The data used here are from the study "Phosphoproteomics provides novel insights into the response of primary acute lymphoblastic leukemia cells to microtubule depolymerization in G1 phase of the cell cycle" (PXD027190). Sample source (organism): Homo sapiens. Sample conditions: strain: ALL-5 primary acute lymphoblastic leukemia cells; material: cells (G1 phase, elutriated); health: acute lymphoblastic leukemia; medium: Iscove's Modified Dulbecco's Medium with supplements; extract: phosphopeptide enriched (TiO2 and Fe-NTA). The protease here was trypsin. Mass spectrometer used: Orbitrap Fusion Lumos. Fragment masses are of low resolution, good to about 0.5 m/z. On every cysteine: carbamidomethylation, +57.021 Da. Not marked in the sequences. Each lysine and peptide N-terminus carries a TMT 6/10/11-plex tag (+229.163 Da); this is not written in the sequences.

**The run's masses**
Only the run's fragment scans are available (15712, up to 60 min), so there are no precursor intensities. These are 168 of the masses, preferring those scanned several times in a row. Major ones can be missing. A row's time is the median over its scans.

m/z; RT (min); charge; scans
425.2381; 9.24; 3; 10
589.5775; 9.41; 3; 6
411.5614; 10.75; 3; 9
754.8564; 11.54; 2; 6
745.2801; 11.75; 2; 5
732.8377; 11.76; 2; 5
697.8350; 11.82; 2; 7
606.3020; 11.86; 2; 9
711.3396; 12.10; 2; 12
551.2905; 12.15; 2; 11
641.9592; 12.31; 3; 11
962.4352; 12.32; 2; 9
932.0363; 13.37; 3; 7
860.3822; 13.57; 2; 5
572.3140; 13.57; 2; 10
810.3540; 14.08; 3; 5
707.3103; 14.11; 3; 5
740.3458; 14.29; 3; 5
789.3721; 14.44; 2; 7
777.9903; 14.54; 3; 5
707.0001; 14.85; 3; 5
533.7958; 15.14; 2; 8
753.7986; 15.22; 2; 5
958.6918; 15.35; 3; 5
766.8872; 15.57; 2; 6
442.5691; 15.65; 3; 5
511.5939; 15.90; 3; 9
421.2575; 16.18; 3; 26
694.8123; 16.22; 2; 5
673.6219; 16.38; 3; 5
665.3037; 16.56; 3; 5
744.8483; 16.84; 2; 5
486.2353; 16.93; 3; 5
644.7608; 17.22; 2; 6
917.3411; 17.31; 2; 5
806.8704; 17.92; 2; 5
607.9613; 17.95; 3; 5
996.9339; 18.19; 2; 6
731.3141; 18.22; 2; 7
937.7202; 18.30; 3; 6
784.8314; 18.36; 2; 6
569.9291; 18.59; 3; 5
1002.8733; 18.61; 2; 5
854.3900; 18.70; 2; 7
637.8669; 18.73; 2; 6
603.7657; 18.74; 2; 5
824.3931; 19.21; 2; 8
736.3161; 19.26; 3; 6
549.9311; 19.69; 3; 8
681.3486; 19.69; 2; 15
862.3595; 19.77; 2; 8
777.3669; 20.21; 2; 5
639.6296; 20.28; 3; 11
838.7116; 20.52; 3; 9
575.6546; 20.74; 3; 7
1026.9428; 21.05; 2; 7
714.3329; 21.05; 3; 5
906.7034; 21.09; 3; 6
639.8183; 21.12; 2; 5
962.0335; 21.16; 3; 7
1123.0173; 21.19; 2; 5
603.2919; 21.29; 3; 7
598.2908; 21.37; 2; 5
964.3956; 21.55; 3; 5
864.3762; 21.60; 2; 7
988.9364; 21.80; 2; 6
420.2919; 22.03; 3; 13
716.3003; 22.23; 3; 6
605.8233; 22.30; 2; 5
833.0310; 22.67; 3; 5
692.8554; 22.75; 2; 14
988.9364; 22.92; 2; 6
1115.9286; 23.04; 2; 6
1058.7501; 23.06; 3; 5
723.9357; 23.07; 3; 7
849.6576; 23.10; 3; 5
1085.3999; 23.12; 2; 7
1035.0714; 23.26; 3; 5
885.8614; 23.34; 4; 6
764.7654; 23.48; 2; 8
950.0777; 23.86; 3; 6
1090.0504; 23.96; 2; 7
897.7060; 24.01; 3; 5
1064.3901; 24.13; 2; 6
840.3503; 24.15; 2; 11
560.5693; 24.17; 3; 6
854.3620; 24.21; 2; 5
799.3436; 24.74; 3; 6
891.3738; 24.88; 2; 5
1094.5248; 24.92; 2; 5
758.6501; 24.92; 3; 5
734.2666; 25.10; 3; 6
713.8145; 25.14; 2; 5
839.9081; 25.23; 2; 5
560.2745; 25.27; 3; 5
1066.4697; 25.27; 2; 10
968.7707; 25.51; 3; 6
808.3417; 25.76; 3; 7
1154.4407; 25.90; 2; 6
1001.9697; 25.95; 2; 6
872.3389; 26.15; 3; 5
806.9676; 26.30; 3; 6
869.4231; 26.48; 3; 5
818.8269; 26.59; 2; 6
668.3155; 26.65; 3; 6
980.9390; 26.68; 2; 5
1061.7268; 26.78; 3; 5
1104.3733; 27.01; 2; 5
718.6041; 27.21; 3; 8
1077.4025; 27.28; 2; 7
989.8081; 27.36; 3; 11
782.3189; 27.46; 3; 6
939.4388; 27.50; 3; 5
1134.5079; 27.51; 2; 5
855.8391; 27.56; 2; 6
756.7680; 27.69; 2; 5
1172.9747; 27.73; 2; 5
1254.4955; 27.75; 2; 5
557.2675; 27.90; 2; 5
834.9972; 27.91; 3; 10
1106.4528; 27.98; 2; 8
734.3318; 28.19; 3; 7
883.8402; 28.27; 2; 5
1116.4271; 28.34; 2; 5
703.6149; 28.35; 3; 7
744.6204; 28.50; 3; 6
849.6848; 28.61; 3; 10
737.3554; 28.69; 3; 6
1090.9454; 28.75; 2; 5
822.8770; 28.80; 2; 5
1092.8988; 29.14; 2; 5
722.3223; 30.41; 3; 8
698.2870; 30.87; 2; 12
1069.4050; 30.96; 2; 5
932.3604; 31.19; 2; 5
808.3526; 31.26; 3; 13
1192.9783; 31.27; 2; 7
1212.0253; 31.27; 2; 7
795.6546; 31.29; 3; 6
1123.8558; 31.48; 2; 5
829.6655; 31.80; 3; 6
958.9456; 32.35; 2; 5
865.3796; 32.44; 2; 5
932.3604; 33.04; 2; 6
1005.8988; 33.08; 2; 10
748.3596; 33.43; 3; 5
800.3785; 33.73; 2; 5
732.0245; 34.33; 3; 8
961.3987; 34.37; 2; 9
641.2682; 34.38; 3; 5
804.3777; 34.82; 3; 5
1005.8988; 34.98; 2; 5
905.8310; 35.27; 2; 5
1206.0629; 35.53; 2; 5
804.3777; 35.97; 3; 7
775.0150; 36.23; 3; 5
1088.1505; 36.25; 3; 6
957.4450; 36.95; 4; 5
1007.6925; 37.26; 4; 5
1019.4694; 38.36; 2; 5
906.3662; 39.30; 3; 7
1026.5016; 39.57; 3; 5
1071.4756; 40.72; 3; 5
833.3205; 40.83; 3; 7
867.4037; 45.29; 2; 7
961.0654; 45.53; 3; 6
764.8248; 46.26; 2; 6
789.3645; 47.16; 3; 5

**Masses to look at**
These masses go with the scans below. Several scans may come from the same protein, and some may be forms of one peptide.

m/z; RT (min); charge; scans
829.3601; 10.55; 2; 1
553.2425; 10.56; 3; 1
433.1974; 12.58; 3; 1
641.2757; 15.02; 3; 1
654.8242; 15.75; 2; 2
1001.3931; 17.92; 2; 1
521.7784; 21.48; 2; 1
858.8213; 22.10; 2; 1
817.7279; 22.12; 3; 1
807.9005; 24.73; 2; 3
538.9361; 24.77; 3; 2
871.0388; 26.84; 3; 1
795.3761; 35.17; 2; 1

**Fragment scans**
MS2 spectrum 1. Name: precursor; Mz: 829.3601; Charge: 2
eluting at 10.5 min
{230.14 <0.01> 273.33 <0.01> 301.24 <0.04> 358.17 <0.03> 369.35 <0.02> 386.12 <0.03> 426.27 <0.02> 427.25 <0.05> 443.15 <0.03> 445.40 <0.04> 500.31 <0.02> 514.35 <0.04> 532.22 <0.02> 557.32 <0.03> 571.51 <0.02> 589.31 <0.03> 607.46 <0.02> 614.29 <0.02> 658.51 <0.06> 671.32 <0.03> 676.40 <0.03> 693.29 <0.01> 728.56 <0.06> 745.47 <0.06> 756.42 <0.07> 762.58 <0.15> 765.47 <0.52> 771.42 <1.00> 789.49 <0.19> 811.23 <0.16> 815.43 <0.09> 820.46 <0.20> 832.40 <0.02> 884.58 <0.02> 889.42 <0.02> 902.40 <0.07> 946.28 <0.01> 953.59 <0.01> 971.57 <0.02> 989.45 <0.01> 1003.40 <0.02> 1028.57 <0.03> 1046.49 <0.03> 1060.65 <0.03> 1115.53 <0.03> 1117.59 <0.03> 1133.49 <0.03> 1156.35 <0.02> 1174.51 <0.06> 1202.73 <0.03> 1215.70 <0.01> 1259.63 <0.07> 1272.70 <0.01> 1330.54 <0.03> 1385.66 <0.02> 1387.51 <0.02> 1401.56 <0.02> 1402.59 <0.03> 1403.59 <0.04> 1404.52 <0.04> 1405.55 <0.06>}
Candidate: AGS(+79.97)SGSSSGGGGGGPGGR, probability 0.60; AGSS(+79.97)GSSSGGGGGGPGGR, probability 0.25; AGSSGS(+79.97)SSGGGGGGPGGR, probability 0.15
Localization is not certain.
Protein: Protein PRRC2A (PRRC2A, P48634)
Matched peaks (first sequence):
386.12: y4
500.31: y6
557.32: y7
614.29: y8
671.32: y9
815.43: y11
1046.49: y14
1133.49: y15
301.24: b1
358.17: b2
756.42: b6
1028.57: y14-H2O
1115.53: y15-H2O
1259.63: y17-H3PO4
427.25: b3-H3PO4
514.35: b4-H3PO4
658.51: b6-H3PO4
745.47: b7-H3PO4
832.40: b8-H3PO4
889.42: b9-H3PO4
1003.40: b11-H3PO4
1060.65: b12-H3PO4
1117.59: b13-H3PO4
1174.51: b14-H3PO4
1385.66: b17-H3PO4
820.46: prec-H2O 2+

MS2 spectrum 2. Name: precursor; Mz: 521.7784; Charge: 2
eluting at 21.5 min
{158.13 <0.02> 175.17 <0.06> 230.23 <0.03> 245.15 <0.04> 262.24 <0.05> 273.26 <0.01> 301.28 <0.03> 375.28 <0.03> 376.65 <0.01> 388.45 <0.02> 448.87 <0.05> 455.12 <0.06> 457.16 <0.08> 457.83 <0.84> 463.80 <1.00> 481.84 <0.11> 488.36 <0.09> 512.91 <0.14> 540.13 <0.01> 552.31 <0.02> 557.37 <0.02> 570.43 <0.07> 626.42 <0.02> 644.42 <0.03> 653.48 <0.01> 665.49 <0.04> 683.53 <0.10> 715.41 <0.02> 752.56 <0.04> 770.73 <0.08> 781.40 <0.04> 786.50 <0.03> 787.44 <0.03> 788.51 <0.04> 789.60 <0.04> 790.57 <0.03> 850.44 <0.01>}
Candidate: ASS(+79.97)LLSR, probability 0.95
Protein: Protein PRRC2A (PRRC2A, P48634)
Matched peaks:
175.17: y1
262.24: y2
375.28: y3
488.36: y4
301.28: b1
781.40: b5
158.13: y1-NH3
245.15: y2-NH3
557.37: y5-H3PO4
644.42: y6-H3PO4
457.16: b3-H3PO4
570.43: b4-H3PO4
683.53: b5-H3PO4
850.44: b6-H2O
273.26: a1
512.91: prec-H2O 2+

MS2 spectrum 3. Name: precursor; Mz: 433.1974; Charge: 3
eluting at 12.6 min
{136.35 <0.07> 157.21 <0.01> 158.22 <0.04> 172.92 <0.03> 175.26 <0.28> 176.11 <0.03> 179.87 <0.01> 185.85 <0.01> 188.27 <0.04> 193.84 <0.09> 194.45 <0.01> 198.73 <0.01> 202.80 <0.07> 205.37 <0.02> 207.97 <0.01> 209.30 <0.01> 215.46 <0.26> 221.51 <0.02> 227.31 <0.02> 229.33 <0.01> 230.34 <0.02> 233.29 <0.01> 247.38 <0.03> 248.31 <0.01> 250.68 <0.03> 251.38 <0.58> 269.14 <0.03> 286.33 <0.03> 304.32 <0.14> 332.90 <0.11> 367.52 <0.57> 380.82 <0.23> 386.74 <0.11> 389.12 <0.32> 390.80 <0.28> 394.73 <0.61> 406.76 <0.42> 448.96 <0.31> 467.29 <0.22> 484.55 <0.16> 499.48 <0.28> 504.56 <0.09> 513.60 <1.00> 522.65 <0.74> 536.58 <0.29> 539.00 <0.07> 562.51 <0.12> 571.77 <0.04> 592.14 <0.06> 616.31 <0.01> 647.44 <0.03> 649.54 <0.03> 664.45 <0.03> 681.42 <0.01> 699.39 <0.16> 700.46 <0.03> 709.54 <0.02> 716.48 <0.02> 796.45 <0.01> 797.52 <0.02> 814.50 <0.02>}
Candidate: RDYS(+79.97)YER, probability 0.99
Protein: Protein PRRC2A (PRRC2A, P48634)
Matched peaks:
175.26: y1
304.32: y2
467.29: y3
193.84: b1 2+
251.38: b2 2+
664.45: b3
332.90: b3 2+
562.51: b6 2+
158.22: y1-NH3
286.33: y2-H2O
699.39: y5-H3PO4
647.44: b3-NH3
367.52: b4-H3PO4 2+
448.96: b5-H3PO4 2+
513.60: b6-H3PO4 2+
136.35: imm. Y
700.46: y5-H3PO4 iso1

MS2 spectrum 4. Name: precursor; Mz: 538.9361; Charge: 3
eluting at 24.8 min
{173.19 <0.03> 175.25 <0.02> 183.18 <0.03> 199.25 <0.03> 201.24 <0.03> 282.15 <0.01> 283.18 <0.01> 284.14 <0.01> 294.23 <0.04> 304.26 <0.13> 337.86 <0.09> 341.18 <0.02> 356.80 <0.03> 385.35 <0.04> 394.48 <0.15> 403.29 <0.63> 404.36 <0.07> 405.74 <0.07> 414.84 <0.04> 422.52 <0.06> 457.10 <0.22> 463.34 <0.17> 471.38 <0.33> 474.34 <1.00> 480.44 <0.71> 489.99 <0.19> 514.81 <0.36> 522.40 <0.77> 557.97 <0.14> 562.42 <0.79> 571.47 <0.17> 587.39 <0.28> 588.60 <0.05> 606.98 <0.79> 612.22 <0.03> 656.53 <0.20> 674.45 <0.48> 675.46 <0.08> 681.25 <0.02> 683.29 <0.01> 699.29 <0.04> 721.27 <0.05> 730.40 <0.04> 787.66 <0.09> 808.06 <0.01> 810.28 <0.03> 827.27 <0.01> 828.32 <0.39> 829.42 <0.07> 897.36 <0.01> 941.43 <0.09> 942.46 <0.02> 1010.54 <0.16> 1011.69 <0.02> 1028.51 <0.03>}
Candidate: QS(+79.97)SSEISLAVER, probability 0.75; QSS(+79.97)SEISLAVER, probability 0.25
Localization is not certain.
Protein: Protein PRRC2A (PRRC2A, P48634)
Matched peaks (first sequence):
175.25: y1
304.26: y2
403.29: y3
474.34: y4
587.39: y5
294.23: y5 2+
674.45: y6
337.86: y6 2+
787.66: y7
394.48: y7 2+
612.22: b3
699.29: b4
828.32: b5
941.43: b6
471.38: b6 2+
1028.51: b7
514.81: b7 2+
571.47: b8 2+
606.98: b9 2+
656.53: b10 2+
681.25: b4-H2O
730.40: b5-H3PO4
810.28: b5-H2O
422.52: b6-H3PO4 2+
1010.54: b7-H2O
522.40: b8-H3PO4 2+
562.42: b8-H2O 2+
557.97: b9-H3PO4 2+
404.36: y3 iso1
675.46: y6 iso1
829.42: b5 iso1
942.46: b6 iso1
1011.69: b7-H2O iso1

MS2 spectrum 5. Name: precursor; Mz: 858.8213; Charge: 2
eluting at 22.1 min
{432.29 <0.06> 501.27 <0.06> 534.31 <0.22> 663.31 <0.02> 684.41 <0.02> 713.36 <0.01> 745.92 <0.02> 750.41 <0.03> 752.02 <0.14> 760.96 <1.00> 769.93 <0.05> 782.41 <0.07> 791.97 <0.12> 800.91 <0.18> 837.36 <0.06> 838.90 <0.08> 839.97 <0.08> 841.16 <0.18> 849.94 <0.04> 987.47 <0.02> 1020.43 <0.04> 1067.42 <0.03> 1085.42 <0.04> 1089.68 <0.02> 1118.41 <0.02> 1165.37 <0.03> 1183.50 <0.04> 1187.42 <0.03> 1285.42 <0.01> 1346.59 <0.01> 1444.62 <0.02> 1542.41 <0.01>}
Candidate: SDS(+79.97)GGS(+79.97)SSEPFDR, probability 0.95
Protein: Protein PRRC2A (PRRC2A, P48634)
Matched peaks:
534.31: y4
663.31: y5
750.41: y6
837.36: y7
1285.42: y11
432.29: b2
713.36: b5
1183.50: b9
987.47: y8-NH3
1020.43: y10-H3PO4
1187.42: y11-H3PO4
501.27: b3-H3PO4
782.41: b6-H3PO4
1085.42: b9-H3PO4
1165.37: b9-H2O
1444.62: b12-H3PO4
849.94: prec-H2O 2+

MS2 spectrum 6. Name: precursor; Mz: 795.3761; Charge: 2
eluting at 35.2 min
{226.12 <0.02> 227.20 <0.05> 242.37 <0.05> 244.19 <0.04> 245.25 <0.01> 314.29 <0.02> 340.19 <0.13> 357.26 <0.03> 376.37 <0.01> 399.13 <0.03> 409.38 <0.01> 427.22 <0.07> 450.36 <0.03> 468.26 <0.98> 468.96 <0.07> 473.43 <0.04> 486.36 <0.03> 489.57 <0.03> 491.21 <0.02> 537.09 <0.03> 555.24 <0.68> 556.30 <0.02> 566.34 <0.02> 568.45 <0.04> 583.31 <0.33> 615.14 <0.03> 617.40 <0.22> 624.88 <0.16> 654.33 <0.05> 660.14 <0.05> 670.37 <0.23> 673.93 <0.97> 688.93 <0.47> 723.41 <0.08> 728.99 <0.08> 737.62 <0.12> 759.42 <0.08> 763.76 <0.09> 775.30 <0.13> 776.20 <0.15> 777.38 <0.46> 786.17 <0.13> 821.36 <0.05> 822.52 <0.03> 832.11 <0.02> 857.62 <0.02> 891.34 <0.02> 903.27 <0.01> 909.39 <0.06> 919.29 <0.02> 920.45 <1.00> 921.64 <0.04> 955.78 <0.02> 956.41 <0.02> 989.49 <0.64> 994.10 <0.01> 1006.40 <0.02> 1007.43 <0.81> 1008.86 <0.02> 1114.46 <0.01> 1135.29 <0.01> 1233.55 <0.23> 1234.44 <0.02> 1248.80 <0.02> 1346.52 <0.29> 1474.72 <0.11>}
Candidate: NFS(+79.97)YVSPELQP, probability 0.99
Protein: Protein kinase C eta type (PRKCH, P24723)
Matched peaks:
244.19: y2
357.26: y3
486.36: y4
583.31: y5
670.37: y6
821.36: b4
920.45: b5
1007.43: b6
1233.55: b8
1346.52: b9
1474.72: b10
226.12: y2-H2O
227.20: y2-NH3
340.19: y3-NH3
468.26: y4-H2O
473.43: b2-H2O
723.41: b4-H3PO4
909.39: b6-H3PO4
989.49: b6-H2O
1248.80: b9-H3PO4
786.17: prec-H2O 2+
921.64: b5 iso1
1234.44: b8 iso1

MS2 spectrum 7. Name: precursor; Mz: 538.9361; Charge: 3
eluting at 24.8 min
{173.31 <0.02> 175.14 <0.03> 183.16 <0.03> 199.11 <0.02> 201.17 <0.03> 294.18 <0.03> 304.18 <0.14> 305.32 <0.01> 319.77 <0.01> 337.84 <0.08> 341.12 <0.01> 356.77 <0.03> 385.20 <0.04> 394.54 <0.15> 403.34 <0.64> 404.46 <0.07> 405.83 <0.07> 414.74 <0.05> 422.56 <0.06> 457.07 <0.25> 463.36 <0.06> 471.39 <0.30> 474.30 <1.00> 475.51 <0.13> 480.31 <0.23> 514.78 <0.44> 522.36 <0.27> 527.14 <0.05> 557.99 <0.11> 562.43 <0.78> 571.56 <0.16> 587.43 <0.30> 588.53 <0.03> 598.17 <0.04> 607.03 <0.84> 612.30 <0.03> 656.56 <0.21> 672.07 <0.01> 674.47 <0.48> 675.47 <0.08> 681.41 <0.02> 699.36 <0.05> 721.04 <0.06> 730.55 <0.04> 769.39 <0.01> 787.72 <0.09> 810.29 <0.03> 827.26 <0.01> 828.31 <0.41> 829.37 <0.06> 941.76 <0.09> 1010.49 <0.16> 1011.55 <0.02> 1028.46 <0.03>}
Candidate: QS(+79.97)SSEISLAVER, probability 0.75; QSS(+79.97)SEISLAVER, probability 0.25
Localization is not certain.
Protein: Protein PRRC2A (PRRC2A, P48634)
Matched peaks (first sequence):
175.14: y1
304.18: y2
403.34: y3
474.30: y4
587.43: y5
294.18: y5 2+
674.47: y6
337.84: y6 2+
787.72: y7
394.54: y7 2+
612.30: b3
699.36: b4
828.31: b5
471.39: b6 2+
1028.46: b7
514.78: b7 2+
571.56: b8 2+
607.03: b9 2+
656.56: b10 2+
721.04: b11 2+
730.55: b5-H3PO4
422.56: b6-H3PO4 2+
1010.49: b7-H2O
522.36: b8-H3PO4 2+
562.43: b8-H2O 2+
557.99: b9-H3PO4 2+
404.46: y3 iso1
588.53: y5 iso1
675.47: y6 iso1
829.37: b5 iso1
1011.55: b7-H2O iso1

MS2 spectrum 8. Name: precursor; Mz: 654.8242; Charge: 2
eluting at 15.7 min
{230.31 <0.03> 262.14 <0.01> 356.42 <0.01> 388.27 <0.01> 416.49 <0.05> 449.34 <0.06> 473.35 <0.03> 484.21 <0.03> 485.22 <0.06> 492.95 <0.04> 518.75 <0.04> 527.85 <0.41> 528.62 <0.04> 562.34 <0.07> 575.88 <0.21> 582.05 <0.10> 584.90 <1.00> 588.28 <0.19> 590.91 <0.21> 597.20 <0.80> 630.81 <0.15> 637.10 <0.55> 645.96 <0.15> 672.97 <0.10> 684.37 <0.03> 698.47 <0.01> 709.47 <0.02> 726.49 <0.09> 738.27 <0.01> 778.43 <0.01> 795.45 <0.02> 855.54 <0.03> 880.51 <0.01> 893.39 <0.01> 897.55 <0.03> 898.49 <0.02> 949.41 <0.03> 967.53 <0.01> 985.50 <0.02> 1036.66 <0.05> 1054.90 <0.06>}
Candidate: WGPRPGSS(+79.97)R, probability 0.70; WGPRPGS(+79.97)SR, probability 0.15
Localization is not certain.
Protein: Protein PRRC2A (PRRC2A, P48634)
Matched peaks (first sequence):
416.49: b1
473.35: b2
726.49: b4
880.51: b6
967.53: b7
485.22: y5-H3PO4
795.45: y8-H3PO4
709.47: b4-NH3
949.41: b7-H2O
1036.66: b8-H3PO4
518.75: b8-H3PO4 2+
645.96: prec-H2O 2+

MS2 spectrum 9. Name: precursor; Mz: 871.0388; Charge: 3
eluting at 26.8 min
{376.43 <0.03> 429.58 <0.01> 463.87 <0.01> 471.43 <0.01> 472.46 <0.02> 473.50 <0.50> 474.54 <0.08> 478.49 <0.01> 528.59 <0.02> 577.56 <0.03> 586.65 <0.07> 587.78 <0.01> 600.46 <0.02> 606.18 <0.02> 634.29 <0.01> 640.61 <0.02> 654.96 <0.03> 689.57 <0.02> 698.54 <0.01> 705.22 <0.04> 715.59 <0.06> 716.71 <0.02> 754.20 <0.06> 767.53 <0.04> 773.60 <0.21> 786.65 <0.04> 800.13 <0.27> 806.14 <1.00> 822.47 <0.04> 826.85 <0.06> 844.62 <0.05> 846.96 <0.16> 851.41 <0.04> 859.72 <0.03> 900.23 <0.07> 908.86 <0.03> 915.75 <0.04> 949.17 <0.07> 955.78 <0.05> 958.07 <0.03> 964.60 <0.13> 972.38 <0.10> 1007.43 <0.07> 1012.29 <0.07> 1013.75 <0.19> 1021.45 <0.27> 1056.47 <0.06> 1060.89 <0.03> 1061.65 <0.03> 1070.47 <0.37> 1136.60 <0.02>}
Candidate: TAS(+79.97)ETRS(+79.97)EGS(+79.97)EYEEIPK, probability 0.40; T(+79.97)ASETRS(+79.97)EGS(+79.97)EYEEIPK, probability 0.15; TASET(+79.97)RS(+79.97)EGS(+79.97)EYEEIPK, probability 0.15; TAS(+79.97)ET(+79.97)RSEGS(+79.97)EYEEIPK, probability 0.15
Localization is not certain.
Protein: Protein PRRC2A (PRRC2A, P48634)
Matched peaks (first sequence):
376.43: y1
473.50: y2
586.65: y3
715.59: y4
844.62: y5
654.96: b9 2+
471.43: b3-H3PO4
600.46: b4-H3PO4
577.56: b8-H3PO4 2+
689.57: b10-H3PO4 2+
754.20: b11-H3PO4 2+
900.23: b13-H3PO4 2+
964.60: b14-H3PO4 2+
1013.75: b14 2+ or y14-NH3 2+
474.54: y2 iso1
587.78: y3 iso1
716.71: y4 iso1

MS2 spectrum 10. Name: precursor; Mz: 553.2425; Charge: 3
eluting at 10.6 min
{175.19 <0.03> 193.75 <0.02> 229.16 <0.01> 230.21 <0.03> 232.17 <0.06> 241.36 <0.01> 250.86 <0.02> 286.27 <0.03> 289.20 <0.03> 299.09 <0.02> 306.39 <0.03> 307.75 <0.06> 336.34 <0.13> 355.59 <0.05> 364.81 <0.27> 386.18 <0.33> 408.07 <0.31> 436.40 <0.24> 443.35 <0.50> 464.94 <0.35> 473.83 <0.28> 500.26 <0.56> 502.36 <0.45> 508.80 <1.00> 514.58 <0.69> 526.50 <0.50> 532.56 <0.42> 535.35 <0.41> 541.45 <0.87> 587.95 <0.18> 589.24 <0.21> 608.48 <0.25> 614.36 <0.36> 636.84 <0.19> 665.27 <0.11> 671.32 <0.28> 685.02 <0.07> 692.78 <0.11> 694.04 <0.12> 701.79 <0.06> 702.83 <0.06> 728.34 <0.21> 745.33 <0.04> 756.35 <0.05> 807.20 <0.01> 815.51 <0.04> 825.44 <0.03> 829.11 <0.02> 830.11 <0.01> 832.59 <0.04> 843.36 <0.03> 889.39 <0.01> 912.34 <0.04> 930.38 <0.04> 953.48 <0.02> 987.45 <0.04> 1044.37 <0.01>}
Candidate: AGS(+79.97)SGSSSGGGGGGPGGR, probability 0.40; AGSS(+79.97)GSSSGGGGGGPGGR, probability 0.30; AGSSGS(+79.97)SSGGGGGGPGGR, probability 0.25
Localization is not certain.
Protein: Protein PRRC2A (PRRC2A, P48634)
Matched peaks (first sequence):
175.19: y1
232.17: y2
289.20: y3
386.18: y4
443.35: y5
500.26: y6
614.36: y8
307.75: y8 2+
671.32: y9
336.34: y9 2+
728.34: y10
364.81: y10 2+
815.51: y11
408.07: y11 2+
756.35: b6
843.36: b7
930.38: b8
987.45: b9
1044.37: b10
608.48: b13 2+
745.33: b7-H3PO4
912.34: b8-H2O
889.39: b9-H3PO4
473.83: b10-H3PO4 2+
502.36: b11-H3PO4 2+
587.95: b14-H3PO4 2+
665.27: b16-H3PO4 2+

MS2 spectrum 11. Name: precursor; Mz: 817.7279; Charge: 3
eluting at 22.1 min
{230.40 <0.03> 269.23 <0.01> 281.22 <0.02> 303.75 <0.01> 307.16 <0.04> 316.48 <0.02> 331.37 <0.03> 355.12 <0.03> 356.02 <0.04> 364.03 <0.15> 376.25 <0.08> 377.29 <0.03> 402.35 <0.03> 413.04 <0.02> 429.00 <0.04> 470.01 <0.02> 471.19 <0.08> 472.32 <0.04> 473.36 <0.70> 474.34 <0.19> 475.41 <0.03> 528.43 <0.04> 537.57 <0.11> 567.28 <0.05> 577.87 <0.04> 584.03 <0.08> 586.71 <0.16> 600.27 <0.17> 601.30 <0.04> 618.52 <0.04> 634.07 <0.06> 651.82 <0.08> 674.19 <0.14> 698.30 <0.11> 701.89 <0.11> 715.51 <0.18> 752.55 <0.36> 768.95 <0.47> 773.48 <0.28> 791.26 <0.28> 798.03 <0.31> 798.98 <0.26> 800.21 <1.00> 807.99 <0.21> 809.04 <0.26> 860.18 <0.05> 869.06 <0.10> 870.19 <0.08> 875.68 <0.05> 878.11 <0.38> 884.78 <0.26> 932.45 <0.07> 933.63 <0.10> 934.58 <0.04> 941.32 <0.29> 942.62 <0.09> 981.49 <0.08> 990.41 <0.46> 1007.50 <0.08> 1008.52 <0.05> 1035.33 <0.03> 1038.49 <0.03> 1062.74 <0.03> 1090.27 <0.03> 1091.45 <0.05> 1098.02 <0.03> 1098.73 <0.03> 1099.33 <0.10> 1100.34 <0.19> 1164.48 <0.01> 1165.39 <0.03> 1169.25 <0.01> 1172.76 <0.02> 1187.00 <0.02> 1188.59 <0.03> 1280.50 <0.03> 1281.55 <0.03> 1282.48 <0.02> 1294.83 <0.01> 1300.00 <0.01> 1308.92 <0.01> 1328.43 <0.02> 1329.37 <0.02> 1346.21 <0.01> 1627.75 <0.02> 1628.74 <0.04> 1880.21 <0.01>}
Candidate: TAS(+79.97)ETRSEGSEYEEIPK, probability 0.40; TASETRSEGS(+79.97)EYEEIPK, probability 0.30; TASETRS(+79.97)EGSEYEEIPK, probability 0.25; TASET(+79.97)RSEGSEYEEIPK, probability 0.05
Localization is not certain.
Protein: Protein PRRC2A (PRRC2A, P48634)
Matched peaks (first sequence):
376.25: y1
473.36: y2
715.51: y4
1007.50: y6
331.37: b1
402.35: b2
698.30: b4
586.71: b8 2+
869.06: b13 2+
933.63: b14 2+
990.41: b15 2+
1038.49: b16 2+
471.19: b3-H3PO4
600.27: b4-H3PO4
537.57: b8-H3PO4 2+
674.19: b11-H3PO4 2+
884.78: b14-H3PO4 2+
377.29: y1 iso1
474.34: y2 iso1
601.30: b4-H3PO4 iso1
1008.52: y6 iso1

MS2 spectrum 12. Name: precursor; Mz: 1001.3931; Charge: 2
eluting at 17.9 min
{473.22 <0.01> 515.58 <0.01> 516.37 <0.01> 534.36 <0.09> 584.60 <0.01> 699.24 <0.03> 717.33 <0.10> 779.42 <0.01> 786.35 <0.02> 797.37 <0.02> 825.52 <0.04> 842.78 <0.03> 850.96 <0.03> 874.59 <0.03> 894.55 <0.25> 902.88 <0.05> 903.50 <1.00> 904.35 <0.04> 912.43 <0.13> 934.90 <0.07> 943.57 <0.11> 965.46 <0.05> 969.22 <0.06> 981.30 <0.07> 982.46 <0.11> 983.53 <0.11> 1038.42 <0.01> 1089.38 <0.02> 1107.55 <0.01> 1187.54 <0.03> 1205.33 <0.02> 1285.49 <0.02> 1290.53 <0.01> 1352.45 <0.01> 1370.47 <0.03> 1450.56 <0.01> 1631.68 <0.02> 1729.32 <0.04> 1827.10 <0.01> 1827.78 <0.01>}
Candidate: ERS(+79.97)DS(+79.97)GGSSSEPFDR, probability 0.35; ERS(+79.97)DSGGSS(+79.97)SEPFDR, probability 0.15; ERS(+79.97)DSGGS(+79.97)SSEPFDR, probability 0.15; ERS(+79.97)DSGGSSS(+79.97)EPFDR, probability 0.10
Localization is not certain.
Protein: Protein PRRC2A (PRRC2A, P48634), if the peptide is right
Matched peaks (first sequence):
534.36: y4
981.30: y9
797.37: b4
1827.78: b14
1107.55: y11-H3PO4
1187.54: y11-H2O
699.24: b4-H3PO4
1370.47: b11-H3PO4
1450.56: b11-H2O

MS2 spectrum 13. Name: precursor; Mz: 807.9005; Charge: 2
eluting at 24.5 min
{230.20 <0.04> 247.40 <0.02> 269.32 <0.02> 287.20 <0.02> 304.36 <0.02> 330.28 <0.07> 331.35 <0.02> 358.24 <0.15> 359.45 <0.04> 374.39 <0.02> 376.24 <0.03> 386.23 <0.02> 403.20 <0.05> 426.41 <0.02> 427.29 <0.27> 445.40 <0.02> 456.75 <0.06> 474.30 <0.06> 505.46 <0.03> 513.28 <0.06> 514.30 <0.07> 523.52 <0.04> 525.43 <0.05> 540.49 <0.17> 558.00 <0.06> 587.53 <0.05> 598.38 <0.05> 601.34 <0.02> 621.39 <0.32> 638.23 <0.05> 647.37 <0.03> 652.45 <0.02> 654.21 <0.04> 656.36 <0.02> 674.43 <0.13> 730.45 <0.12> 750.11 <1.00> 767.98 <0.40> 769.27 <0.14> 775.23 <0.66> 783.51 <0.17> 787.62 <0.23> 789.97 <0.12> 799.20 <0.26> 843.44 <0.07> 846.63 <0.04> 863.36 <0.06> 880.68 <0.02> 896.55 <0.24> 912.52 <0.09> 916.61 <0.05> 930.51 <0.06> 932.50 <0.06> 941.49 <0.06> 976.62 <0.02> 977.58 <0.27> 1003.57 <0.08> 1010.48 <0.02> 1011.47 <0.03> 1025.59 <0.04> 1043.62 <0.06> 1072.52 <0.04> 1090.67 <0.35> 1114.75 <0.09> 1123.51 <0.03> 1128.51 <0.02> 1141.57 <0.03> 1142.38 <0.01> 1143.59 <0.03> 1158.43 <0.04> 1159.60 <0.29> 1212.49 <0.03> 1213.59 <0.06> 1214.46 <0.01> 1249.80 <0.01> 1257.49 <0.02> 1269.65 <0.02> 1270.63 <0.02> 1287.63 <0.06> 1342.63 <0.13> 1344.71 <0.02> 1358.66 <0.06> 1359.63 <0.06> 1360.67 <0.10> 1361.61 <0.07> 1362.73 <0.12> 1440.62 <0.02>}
Candidate: QS(+79.97)SSEISLAVER, probability 0.50; QSS(+79.97)SEISLAVER, probability 0.40; QSSS(+79.97)EISLAVER, probability 0.10
Localization is not certain.
Protein: Protein PRRC2A (PRRC2A, P48634)
Matched peaks (first sequence):
403.20: y3
474.30: y4
587.53: y5
674.43: y6
787.62: y7
916.61: y8
1003.57: y9
1090.67: y10
358.24: b1
941.49: b6
1141.57: b8
1212.49: b9
1440.62: b11
287.20: y2-NH3
386.23: y3-NH3
656.36: y6-H2O
1072.52: y10-H2O
1159.60: y11-H3PO4
427.29: b2-H3PO4
514.30: b3-H3PO4
601.34: b4-H3PO4
730.45: b5-H3PO4
843.44: b6-H3PO4
930.51: b7-H3PO4
1010.48: b7-H2O
1011.47: b7-NH3
1043.62: b8-H3PO4
1123.51: b8-H2O
1114.75: b9-H3PO4
1213.59: b10-H3PO4
1342.63: b11-H3PO4
330.28: a1
799.20: prec-H2O 2+
1142.38: b8 iso1
1214.46: b10-H3PO4 iso1

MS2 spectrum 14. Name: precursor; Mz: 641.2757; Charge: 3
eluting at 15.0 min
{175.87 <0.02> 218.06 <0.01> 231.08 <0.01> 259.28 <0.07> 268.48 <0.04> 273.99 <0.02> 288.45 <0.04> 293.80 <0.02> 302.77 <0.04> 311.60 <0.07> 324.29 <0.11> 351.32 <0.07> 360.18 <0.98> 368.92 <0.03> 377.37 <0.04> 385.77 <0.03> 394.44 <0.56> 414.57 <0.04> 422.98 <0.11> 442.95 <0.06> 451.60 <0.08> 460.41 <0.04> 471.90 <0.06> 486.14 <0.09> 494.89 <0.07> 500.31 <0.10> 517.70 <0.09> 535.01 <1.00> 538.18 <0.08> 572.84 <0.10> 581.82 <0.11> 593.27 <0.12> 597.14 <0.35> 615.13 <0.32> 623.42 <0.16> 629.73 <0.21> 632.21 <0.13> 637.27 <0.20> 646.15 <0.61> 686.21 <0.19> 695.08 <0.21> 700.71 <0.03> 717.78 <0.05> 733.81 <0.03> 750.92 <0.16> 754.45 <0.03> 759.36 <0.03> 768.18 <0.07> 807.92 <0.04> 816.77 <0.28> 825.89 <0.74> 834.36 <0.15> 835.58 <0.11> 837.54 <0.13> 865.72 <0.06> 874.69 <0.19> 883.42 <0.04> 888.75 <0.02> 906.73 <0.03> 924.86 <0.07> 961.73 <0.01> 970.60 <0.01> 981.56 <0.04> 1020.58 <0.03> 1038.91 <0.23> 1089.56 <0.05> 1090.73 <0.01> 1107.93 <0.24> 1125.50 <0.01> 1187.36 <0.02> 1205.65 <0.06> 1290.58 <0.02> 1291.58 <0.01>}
Candidate: ERSDS(+79.97)GGSSSEPFDR, probability 0.35; ERSDSGGS(+79.97)SSEPFDR, probability 0.30; ERS(+79.97)DSGGSSSEPFDR, probability 0.10; ERSDSGGSS(+79.97)SEPFDR, probability 0.10
Localization is not certain.
Protein: Protein PRRC2A (PRRC2A, P48634)
Matched peaks (first sequence):
837.54: y7
981.56: y9
442.95: b5 2+
816.77: b13 2+
874.69: b14 2+
538.18: b9-H3PO4 2+
1290.58: b11-H3PO4
646.15: b11-H3PO4 2+
768.18: b13-H3PO4 2+
807.92: b13-H2O 2+
686.21: b11-H2O 2+ or b11-NH3 2+
1291.58: b11-H3PO4 iso1

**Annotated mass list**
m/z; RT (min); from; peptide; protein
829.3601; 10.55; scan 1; AGS(+79.97)SGSSSGGGGGGPGGR (site uncertain); PRRC2A
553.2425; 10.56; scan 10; AGS(+79.97)SGSSSGGGGGGPGGR (site uncertain); PRRC2A
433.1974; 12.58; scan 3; RDYS(+79.97)YER; PRRC2A
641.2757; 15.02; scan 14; ERSDS(+79.97)GGSSSEPFDR (site uncertain); PRRC2A
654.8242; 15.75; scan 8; WGPRPGSS(+79.97)R (site uncertain); PRRC2A
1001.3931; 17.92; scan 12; ERS(+79.97)DS(+79.97)GGSSSEPFDR (only a guess); PRRC2A, if the peptide is right
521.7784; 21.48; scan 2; ASS(+79.97)LLSR; PRRC2A
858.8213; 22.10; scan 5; SDS(+79.97)GGS(+79.97)SSEPFDR; PRRC2A
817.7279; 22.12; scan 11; TAS(+79.97)ETRSEGSEYEEIPK (site uncertain); PRRC2A
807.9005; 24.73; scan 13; QS(+79.97)SSEISLAVER (site uncertain); PRRC2A
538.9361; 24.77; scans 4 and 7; QS(+79.97)SSEISLAVER (site uncertain); PRRC2A
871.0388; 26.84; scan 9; TAS(+79.97)ETRS(+79.97)EGS(+79.97)EYEEIPK (site uncertain); PRRC2A
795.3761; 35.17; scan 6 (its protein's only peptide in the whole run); NFS(+79.97)YVSPELQP; PRKCH (rests on one peptide)

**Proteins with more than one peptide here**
- Scans 1, 2, 3, 4, 5, 7, 8, 9, 10, 11, 13 and 14: 8 peptides of Protein PRRC2A (PRRC2A, P48634). These scans cover residues 158-164, 455-466, 757-771, 926-934, 1011-1017, 1083-1099 and 1405-1422 of its 2157 residues. Scan 12 may belong here too.